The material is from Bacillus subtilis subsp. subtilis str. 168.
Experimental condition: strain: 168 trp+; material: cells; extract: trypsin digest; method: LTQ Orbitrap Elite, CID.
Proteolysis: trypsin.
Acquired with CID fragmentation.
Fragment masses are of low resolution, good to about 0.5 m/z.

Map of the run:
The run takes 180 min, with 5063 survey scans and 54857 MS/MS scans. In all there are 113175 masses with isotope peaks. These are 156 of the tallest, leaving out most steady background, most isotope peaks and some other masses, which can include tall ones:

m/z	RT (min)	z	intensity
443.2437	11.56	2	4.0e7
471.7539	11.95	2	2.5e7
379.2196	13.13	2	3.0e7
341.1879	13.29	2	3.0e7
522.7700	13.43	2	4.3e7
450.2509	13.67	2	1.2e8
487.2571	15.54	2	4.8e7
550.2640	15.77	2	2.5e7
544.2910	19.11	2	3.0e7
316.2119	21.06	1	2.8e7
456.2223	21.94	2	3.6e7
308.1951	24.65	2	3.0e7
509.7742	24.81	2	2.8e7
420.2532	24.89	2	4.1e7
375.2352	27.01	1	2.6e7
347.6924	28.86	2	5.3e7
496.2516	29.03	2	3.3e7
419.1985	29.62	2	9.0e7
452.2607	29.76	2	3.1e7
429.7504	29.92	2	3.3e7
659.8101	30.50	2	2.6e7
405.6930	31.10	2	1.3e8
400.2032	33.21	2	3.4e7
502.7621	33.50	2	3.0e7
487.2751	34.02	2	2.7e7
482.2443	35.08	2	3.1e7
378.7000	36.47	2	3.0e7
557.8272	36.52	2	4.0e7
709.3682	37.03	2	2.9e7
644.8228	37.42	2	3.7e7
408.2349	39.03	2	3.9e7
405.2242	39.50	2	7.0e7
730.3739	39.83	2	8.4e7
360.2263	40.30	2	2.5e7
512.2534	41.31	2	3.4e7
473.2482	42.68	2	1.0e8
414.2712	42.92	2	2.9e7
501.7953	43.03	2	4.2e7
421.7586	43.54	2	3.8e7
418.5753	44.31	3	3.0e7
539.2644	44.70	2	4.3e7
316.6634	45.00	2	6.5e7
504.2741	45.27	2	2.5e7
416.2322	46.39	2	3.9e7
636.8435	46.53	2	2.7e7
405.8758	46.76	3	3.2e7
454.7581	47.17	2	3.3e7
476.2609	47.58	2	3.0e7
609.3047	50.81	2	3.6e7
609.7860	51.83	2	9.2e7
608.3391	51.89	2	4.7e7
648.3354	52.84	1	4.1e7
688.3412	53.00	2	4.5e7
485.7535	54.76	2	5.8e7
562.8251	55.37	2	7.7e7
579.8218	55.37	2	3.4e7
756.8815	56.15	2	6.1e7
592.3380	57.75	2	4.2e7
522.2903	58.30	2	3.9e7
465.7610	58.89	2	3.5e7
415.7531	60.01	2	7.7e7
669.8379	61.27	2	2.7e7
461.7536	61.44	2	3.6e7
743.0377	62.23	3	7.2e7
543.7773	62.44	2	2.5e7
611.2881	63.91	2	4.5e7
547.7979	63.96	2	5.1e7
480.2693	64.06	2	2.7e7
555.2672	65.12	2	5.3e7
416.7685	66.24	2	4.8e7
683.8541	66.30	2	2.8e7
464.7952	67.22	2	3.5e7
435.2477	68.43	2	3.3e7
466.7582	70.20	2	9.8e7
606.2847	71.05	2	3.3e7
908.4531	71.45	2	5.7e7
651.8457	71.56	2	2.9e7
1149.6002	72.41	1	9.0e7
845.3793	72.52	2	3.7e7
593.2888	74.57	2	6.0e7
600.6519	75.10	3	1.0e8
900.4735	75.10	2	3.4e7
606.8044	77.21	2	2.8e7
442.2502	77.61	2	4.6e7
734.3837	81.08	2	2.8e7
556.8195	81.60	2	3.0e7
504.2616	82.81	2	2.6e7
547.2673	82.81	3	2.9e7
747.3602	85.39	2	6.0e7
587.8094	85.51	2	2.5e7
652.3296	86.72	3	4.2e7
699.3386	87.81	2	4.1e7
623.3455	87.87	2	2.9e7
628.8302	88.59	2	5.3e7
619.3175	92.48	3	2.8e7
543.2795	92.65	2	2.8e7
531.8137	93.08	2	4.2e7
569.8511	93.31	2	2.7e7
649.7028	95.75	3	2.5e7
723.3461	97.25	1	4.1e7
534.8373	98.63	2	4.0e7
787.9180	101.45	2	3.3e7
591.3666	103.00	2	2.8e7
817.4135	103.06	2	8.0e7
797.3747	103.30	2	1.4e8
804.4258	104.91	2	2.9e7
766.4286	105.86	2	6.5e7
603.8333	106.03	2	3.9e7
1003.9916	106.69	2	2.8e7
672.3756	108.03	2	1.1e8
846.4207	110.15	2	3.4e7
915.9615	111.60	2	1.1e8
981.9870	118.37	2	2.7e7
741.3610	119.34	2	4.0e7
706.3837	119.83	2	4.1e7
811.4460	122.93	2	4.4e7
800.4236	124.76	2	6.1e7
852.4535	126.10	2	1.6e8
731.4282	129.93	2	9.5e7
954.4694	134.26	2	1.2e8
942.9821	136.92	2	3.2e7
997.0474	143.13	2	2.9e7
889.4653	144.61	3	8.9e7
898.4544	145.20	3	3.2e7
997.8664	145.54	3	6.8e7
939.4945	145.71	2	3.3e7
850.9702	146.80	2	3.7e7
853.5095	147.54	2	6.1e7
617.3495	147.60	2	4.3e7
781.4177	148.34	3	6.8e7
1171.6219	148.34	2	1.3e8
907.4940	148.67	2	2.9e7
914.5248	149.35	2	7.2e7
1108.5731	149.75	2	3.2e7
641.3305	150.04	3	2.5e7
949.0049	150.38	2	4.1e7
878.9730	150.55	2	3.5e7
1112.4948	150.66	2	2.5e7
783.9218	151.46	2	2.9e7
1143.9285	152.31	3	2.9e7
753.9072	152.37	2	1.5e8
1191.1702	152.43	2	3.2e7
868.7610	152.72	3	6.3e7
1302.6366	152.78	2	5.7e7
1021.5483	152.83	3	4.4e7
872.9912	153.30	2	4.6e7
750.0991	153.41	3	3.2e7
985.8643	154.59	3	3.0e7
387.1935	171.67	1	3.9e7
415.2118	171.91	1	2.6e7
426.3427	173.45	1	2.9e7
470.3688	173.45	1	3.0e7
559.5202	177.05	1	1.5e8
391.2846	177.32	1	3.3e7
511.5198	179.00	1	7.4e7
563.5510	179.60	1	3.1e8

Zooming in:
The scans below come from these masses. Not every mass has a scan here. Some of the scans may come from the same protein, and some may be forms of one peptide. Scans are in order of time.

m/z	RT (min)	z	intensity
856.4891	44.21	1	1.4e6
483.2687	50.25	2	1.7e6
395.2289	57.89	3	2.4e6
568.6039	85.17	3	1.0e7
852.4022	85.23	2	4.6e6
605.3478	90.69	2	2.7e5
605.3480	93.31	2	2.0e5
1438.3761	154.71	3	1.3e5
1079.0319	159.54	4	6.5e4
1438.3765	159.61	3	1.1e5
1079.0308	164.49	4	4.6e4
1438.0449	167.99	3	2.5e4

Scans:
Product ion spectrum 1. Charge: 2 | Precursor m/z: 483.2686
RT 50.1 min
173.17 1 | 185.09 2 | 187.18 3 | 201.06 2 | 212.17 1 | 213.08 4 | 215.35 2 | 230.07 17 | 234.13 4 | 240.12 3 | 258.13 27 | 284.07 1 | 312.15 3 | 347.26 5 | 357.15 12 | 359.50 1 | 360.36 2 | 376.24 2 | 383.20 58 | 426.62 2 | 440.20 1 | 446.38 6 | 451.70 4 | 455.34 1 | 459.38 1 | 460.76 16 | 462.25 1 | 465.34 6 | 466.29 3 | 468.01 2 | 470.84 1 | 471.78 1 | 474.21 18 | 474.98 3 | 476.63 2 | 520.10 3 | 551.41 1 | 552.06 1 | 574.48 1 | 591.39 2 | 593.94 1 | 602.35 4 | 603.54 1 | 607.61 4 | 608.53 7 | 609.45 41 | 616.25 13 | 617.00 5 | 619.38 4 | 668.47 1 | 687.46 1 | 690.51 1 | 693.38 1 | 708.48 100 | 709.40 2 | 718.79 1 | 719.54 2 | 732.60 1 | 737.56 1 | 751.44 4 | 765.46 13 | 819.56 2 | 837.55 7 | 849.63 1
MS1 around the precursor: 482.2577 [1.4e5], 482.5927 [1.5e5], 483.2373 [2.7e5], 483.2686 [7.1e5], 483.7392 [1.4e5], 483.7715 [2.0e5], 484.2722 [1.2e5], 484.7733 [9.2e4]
Ions assigned: 708.48 y6, 609.45 y5, 258.13 b2, 474.21 precursor-H2O++, 230.07 a2, 357.15 b3, 837.55 y7, 446.38 y4, 347.26 y3, 619.38 b5, 234.13 y2, 602.35 b5-NH3, 240.12 b2-H2O, 709.40 y6 M+1, 603.54 b5-NH3 M+1
Possible peptides:
#1 [Carbamidomethyl]-AEVYVLSK (confidence 60%)

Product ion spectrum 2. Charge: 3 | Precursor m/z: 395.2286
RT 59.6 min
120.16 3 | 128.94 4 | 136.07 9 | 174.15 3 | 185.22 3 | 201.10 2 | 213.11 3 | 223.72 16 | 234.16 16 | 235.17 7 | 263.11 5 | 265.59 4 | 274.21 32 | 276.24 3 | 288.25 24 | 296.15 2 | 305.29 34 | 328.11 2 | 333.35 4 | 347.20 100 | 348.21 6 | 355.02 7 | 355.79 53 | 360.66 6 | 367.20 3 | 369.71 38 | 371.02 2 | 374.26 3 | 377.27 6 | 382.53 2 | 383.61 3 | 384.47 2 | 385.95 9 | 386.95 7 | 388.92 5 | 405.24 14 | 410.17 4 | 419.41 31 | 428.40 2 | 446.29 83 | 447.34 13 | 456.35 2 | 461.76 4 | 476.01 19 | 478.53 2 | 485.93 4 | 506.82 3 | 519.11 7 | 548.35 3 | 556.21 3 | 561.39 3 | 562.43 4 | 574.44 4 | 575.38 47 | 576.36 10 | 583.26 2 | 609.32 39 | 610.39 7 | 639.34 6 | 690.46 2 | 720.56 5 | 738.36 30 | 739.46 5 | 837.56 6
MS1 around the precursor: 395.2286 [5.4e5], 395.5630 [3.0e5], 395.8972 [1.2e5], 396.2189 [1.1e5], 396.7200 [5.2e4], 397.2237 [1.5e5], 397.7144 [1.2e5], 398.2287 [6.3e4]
Ions assigned: 347.20 y3 or b3, 446.29 y4, 575.38 b5, 609.32 y5, 369.71 b6++, 305.29 y5++, 419.41 y7++ or b7++, 738.36 b6, 288.25 b5++, 476.01 b8++, 234.16 y2, 223.72 y4++, 447.34 y4 M+1, 576.36 b5 M+1, 136.07 imm(Y), 610.39 y5 M+1, 739.46 b6 M+1, 276.24 b2
Possible peptides:
#1 FKAEVYVLSK (confidence 99%)

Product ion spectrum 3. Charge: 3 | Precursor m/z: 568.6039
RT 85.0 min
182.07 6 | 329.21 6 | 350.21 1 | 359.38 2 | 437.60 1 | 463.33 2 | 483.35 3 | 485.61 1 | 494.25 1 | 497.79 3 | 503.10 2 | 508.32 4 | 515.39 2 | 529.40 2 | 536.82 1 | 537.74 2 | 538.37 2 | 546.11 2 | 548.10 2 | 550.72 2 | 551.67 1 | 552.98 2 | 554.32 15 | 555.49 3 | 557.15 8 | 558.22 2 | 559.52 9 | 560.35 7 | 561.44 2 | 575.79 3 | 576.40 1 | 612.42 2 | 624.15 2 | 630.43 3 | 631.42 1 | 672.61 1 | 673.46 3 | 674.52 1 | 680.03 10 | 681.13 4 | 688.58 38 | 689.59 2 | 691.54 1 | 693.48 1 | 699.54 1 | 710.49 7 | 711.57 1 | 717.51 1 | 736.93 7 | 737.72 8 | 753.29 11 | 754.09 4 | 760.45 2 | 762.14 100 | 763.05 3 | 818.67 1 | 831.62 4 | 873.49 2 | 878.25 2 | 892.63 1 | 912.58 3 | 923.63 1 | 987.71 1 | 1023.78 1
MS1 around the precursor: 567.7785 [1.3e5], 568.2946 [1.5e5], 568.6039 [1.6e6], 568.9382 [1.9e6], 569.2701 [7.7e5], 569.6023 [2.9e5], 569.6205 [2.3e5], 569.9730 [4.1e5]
Ions assigned: 762.14 b12++, 688.58 b11++, 554.32 y4, 753.29 b12-H2O++ or b12-NH3++, 710.49 y5, 329.21 y2, 182.07 y1, 831.62 b7, 497.79 b8++, 630.43 b5, 555.49 y4 M+1, 575.79 b9++, 483.35 b4, 873.49 y6, 612.42 b5-H2O, 711.57 y5 M+1, 631.42 b5 M+1
Possible peptides:
#1 HTPFFSNYRPQFY (confidence 99%)

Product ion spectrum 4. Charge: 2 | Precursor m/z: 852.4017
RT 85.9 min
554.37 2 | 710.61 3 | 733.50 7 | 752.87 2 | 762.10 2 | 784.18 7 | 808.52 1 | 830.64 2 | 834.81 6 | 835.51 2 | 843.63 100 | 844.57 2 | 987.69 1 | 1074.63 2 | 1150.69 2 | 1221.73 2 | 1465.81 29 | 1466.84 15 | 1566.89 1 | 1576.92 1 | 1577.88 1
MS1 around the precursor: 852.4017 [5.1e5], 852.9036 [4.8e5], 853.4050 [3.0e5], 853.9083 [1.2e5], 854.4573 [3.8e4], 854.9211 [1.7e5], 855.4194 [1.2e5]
Ions assigned: 843.63 precursor-H2O++, 1465.81 y11, 1466.84 y11 M+1, 733.50 y11++, 784.18 y12++, 710.61 y5, 1221.73 y9, 1074.63 y8, 554.37 y4, 1150.69 b9, 1566.89 y12
Possible peptides:
#1 HTPFFSNYRPQFY (confidence 99%)

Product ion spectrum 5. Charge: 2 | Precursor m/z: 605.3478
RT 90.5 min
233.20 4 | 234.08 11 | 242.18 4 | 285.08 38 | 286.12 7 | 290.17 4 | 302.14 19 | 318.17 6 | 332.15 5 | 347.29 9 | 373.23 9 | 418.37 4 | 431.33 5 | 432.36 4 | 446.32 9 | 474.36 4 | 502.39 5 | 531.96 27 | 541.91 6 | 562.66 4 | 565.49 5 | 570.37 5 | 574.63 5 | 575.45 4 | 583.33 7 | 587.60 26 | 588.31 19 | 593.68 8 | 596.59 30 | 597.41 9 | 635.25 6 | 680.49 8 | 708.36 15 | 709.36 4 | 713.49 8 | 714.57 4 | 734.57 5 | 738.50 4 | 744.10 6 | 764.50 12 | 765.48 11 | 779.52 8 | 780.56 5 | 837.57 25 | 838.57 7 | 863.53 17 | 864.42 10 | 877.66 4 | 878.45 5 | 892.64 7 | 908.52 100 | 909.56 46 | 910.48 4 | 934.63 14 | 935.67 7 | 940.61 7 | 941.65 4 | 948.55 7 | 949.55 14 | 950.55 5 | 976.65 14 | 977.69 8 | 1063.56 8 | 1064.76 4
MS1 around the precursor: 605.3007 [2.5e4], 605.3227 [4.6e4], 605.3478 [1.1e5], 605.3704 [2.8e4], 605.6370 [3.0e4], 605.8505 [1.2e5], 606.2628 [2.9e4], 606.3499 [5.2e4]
Relative to scan 2, this peptide measures about 26.02 Da heavier. Recurring here: scan 2's y2 and y4. Moved by the same mass: that scan's b2 to 302.14, b6 to 764.50.
Ions assigned: 908.52 y8, 909.56 y8 M+1, 285.08 b2-NH3, 596.59 precursor-H2O++, 837.57 y7, 302.14 b2, 863.53 b7, 708.36 y6, 976.65 b8, 764.50 b6, 234.08 y2, 864.42 b7 M+1, 446.32 y4, 347.29 y3, 373.23 b3, 977.69 b8 M+1, 1063.56 b9, 838.57 y7 M+1, 583.33 b5-H2O, 948.55 a8, 502.39 b4, 474.36 a4, 709.36 y6 M+1
Possible peptides:
#1 [Delta:H(2)C(2)]-FKAEVYVLSK (confidence 70%)

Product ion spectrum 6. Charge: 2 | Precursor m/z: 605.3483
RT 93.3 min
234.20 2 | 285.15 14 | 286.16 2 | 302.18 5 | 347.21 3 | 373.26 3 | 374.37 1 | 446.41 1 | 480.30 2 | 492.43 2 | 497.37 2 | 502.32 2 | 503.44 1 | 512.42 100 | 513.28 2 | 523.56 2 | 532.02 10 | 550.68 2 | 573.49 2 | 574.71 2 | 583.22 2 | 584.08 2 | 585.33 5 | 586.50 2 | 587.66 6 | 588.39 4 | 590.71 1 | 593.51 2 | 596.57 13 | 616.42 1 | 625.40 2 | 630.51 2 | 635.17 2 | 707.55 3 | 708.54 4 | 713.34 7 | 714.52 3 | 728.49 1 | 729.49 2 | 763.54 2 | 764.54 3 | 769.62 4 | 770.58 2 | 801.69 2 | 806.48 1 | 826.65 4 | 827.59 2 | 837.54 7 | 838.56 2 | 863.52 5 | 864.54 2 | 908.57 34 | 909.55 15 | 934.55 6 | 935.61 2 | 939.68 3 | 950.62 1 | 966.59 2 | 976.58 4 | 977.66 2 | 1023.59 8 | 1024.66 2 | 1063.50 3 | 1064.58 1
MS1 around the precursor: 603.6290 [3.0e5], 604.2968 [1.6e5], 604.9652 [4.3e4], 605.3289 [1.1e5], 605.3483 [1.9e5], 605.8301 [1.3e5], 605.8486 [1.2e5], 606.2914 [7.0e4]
Against scan 2, this peptide measures about 26.02 Da heavier. Recurring here: scan 2's y2. Moved by the same mass: that scan's b2 to 302.18, b6 to 764.54.
Ions assigned: 908.57 y8, 909.55 y8 M+1, 285.15 b2-NH3, 596.57 precursor-H2O++, 837.54 y7, 302.18 b2, 863.52 b7, 708.54 y6, 976.58 b8, 764.54 b6, 373.26 b3, 1063.50 b9, 347.21 y3, 864.54 b7 M+1, 234.20 y2, 838.56 y7 M+1, 977.66 b8 M+1, 1064.58 b9 M+1
Possible peptides:
#1 [Delta:H(2)C(2)]-FKAEVYVLSK (confidence 70%)

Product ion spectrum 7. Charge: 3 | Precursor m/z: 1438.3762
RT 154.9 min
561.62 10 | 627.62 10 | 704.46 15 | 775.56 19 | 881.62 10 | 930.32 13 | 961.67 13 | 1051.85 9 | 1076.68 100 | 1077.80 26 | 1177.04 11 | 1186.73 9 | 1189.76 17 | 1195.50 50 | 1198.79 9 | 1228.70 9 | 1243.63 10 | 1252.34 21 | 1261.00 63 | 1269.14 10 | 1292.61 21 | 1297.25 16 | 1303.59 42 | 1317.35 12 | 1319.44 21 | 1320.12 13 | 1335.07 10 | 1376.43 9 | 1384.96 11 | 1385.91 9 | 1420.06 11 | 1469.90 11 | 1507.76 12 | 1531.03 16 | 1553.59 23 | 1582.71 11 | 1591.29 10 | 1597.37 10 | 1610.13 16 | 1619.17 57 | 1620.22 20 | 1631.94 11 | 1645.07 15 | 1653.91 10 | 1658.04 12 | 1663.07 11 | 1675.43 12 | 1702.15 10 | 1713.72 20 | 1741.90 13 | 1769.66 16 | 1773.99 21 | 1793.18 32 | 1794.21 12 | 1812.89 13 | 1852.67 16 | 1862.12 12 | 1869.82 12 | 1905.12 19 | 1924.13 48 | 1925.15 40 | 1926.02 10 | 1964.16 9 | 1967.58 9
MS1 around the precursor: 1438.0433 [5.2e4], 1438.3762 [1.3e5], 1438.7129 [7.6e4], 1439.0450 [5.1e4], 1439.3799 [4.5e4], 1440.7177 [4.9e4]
Ions assigned: 1076.68 y10, 1261.00 y23++, 1619.17 b30++, 1195.50 y22++, 1924.13 b18, 1925.15 b18 M+1, 1793.18 b17, 1077.80 y10 M+1, 1553.59 b29-H2O++, 775.56 y7, 1905.12 y17, 1189.76 y11, 1852.67 b35-H2O++, 1769.66 b33++, 1531.03 y14, 1610.13 b30-H2O++, 704.46 y6, 1645.07 y15, 1812.89 y33++, 1794.21 b17 M+1, 1869.82 y34++, 1335.07 b25++, 1269.14 b24++
Possible peptides:
#1 TTDVTGIIHLPEGVEMVMPGDNTEMNVELISTIAIEEGTR isolated at M+1 (confidence 45%)
#2 TTDVTGIIHLPEGVEMVMPGDN[Deamidated]TEMNVELISTIAIEEGTR (confidence 30%)
#3 TTDVTGIIHLPEGVEMVMPGDNTEMN[Deamidated]VELISTIAIEEGTR (confidence 10%)

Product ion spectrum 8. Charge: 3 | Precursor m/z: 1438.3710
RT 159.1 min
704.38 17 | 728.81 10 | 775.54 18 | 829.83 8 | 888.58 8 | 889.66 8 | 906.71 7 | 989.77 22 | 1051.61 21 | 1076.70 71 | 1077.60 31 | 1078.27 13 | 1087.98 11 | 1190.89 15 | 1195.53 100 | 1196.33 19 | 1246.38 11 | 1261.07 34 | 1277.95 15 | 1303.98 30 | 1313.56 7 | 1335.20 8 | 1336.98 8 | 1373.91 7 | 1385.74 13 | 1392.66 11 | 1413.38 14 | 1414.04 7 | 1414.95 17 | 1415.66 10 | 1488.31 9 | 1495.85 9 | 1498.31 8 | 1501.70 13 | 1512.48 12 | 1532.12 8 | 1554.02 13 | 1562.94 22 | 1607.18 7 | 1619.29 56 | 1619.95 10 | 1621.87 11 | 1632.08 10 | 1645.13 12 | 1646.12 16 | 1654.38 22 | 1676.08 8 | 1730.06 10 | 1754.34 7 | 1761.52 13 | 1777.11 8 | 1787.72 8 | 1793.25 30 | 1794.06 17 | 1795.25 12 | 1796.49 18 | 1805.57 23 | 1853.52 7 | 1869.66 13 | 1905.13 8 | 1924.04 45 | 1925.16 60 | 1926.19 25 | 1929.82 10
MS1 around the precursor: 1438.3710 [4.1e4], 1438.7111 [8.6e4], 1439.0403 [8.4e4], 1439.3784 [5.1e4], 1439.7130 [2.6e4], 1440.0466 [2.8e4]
Ions assigned: 1195.53 y22++, 1076.70 y10, 1925.16 b18 M+1, 1619.29 b30++, 1924.04 b18, 1261.07 y23++, 1077.60 y10 M+1, 1805.57 b34++, 1562.94 b15 or b29++, 989.77 y9, 1051.61 b10, 1796.49 b34-H2O++, 775.54 y7, 704.38 y6, 1414.95 y13-NH3, 1646.12 y15, 1277.95 b12, 1554.02 b29-H2O++, 1632.08 y30++, 1676.08 b16-H2O, 888.58 y8, 1777.11 y16, 1414.04 y13-H2O
Possible peptides:
#1 TTDVTGIIHLPEGVEMVMPGDNTEMN[Deamidated]VELISTIAIEEGTR (confidence 30%)
#2 TTDVTGIIHLPEGVEMVMPGDN[Deamidated]TEMNVELISTIAIEEGTR (confidence 20%)
Same sequence; the site is what is uncertain.

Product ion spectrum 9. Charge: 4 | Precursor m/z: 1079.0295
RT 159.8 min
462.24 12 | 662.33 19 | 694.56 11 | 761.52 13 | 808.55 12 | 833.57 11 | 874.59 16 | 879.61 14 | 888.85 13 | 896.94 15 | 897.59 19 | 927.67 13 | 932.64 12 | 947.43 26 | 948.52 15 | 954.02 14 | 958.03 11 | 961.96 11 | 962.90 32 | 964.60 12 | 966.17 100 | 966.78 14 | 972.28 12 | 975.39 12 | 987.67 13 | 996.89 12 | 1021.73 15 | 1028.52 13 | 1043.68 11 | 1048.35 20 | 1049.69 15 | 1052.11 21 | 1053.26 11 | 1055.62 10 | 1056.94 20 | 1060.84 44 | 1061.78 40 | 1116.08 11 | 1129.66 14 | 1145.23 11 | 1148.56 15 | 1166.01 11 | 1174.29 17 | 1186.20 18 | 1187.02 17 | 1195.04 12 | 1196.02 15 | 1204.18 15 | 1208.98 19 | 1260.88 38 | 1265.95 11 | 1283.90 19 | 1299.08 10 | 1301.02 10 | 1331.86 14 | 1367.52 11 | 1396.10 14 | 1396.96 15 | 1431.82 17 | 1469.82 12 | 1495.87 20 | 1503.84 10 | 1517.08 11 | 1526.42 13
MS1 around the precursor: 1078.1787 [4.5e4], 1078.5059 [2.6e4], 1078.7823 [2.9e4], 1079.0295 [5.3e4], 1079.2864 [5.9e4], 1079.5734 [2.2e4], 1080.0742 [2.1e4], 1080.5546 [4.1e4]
Ions assigned: -
Possible peptides: unknown

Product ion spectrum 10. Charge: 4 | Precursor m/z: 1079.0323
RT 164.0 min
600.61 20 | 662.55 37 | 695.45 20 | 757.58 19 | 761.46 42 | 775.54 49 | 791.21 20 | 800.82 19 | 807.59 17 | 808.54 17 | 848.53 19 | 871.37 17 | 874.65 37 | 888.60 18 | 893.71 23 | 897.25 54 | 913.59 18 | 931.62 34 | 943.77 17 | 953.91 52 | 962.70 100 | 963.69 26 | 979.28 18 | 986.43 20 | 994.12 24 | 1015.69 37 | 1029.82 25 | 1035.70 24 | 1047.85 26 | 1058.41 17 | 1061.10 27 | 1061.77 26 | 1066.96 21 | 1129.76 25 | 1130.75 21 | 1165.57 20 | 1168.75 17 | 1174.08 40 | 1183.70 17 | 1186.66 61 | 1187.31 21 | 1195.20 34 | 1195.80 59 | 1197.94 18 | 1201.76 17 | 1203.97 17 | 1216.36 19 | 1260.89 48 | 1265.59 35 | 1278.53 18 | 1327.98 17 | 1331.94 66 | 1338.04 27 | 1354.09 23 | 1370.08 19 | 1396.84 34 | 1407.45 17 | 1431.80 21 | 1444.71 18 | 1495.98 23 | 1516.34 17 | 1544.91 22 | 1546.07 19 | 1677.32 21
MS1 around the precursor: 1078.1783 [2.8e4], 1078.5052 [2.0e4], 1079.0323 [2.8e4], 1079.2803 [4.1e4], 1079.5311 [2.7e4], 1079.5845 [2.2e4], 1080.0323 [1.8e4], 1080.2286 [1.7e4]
Ions assigned: 962.70 b18++, 897.25 b17++, 775.54 y7, 1260.89 y23++, 1265.59 y35+++, 1195.20 y22++, 1431.80 y13, 888.60 y8 or y16++, 871.37 y8-NH3
Possible peptides:
#1 TTDVTGIIHLPEGVEMVMPGDNTEMNVELISTIAIEEGTR isolated at M+1 (confidence 25%)

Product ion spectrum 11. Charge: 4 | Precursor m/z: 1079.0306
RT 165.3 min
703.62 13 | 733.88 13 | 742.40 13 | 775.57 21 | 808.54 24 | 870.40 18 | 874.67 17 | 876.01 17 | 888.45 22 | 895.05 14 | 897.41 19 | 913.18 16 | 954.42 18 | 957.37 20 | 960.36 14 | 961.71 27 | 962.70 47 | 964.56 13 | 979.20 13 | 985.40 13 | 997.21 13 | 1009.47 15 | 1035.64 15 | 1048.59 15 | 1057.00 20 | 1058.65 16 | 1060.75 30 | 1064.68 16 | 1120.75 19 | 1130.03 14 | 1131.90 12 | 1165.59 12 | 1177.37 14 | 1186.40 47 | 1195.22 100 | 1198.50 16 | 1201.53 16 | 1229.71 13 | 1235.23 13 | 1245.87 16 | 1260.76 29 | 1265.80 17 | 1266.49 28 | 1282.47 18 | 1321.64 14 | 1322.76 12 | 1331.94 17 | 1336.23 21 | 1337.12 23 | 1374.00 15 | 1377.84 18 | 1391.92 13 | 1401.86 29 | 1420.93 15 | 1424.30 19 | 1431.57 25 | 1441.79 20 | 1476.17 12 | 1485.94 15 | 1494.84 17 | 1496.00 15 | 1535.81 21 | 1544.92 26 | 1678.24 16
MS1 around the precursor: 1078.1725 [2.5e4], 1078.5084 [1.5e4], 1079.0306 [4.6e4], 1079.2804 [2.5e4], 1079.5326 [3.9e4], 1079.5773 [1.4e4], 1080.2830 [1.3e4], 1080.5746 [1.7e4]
Ions assigned: -
Possible peptides: no reliable match

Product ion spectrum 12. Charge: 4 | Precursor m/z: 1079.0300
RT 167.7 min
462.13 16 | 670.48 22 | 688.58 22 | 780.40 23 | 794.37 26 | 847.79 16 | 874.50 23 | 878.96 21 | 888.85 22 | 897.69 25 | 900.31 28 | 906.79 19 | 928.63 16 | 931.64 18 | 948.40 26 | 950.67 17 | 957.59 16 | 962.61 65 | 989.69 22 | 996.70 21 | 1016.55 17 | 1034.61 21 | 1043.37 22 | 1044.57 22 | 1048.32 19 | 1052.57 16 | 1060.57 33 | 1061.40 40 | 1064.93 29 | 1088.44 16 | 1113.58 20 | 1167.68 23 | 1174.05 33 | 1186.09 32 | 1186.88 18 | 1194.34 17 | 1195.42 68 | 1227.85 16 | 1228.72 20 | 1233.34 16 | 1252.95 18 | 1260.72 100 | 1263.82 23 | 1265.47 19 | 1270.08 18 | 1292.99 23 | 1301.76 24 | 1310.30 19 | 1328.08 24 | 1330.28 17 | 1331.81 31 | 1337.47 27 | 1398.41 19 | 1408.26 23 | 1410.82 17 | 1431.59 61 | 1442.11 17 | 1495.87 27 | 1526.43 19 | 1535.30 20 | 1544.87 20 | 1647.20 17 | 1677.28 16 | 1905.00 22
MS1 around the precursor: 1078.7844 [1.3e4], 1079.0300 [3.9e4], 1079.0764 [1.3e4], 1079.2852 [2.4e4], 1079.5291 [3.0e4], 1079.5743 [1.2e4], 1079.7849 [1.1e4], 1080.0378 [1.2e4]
Ions assigned: -
Possible peptides: unidentified

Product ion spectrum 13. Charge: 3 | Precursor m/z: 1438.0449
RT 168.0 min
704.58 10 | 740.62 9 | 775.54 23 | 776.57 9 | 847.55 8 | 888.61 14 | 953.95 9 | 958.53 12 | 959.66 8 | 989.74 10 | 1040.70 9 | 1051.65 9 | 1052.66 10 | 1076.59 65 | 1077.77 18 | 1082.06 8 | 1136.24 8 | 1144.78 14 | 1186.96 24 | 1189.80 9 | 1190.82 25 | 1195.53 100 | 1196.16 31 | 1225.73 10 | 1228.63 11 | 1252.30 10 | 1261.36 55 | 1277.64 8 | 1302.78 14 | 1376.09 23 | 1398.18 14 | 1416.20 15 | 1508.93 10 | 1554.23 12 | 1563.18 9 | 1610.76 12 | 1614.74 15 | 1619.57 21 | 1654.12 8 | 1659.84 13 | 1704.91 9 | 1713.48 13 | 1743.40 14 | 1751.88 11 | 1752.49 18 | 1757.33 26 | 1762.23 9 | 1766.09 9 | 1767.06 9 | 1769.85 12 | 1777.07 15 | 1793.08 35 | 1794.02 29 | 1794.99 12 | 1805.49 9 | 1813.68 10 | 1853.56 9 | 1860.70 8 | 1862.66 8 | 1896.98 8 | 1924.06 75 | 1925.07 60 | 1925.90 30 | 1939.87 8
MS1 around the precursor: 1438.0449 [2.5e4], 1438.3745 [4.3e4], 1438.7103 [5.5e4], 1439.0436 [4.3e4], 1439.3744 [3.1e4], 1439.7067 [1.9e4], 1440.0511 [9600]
Ions assigned: 1195.53 y22++, 1924.06 b18, 1076.59 y10, 1925.07 b18 M+1, 1793.08 b17, 1794.02 b17 M+1, 775.54 y7, 1376.09 y25++, 1077.77 y10 M+1, 1302.78 y12, 888.61 y8, 1769.85 b33++, 704.58 y6, 989.74 y9, 1051.65 b10, 776.57 y7 M+1, 1189.80 y11, 847.55 b16++, 1860.70 y34-H2O++, 1654.12 b31-NH3++, 1277.64 b12
Possible peptides:
#1 TTDVTGIIHLPEGVEMVMPGDNTEMNVELISTIAIEEGTR (confidence 90%)

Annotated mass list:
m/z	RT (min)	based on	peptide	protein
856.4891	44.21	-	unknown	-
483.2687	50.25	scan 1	[Carbamidomethyl]-AEVYVLSK (uncertain)	tuf, if the peptide is right
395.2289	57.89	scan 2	FKAEVYVLSK	tuf
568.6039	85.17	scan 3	HTPFFSNYRPQFY	tuf
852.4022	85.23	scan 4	HTPFFSNYRPQFY	tuf
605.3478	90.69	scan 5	[Delta:H(2)C(2)]-FKAEVYVLSK (uncertain)	tuf, if the peptide is right
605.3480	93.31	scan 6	[Delta:H(2)C(2)]-FKAEVYVLSK (uncertain)	tuf, if the peptide is right
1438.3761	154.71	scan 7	TTDVTGIIHLPEGVEMVMPGDNTEMNVELISTIAIEEGTR isolated at M+1 (modification uncertain)	tuf
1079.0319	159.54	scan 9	unknown	-
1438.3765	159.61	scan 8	TTDVTGIIHLPEGVEMVMPGDNTEMN[Deamidated]VELISTIAIEEGTR (only a guess)	tuf, if the peptide is right
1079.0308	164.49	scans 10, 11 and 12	TTDVTGIIHLPEGVEMVMPGDNTEMNVELISTIAIEEGTR isolated at M+1 (only a guess)	tuf, if the peptide is right
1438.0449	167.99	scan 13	TTDVTGIIHLPEGVEMVMPGDNTEMNVELISTIAIEEGTR	tuf

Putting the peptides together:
- Scans 2, 3, 4, 7 and 13: 3 peptides of Elongation factor Tu (tuf, P33166). These scans cover residues 307-316, 322-334 and 337-376 of its 396 residues. Scans 1, 5, 6, 8 and 10 may belong here too.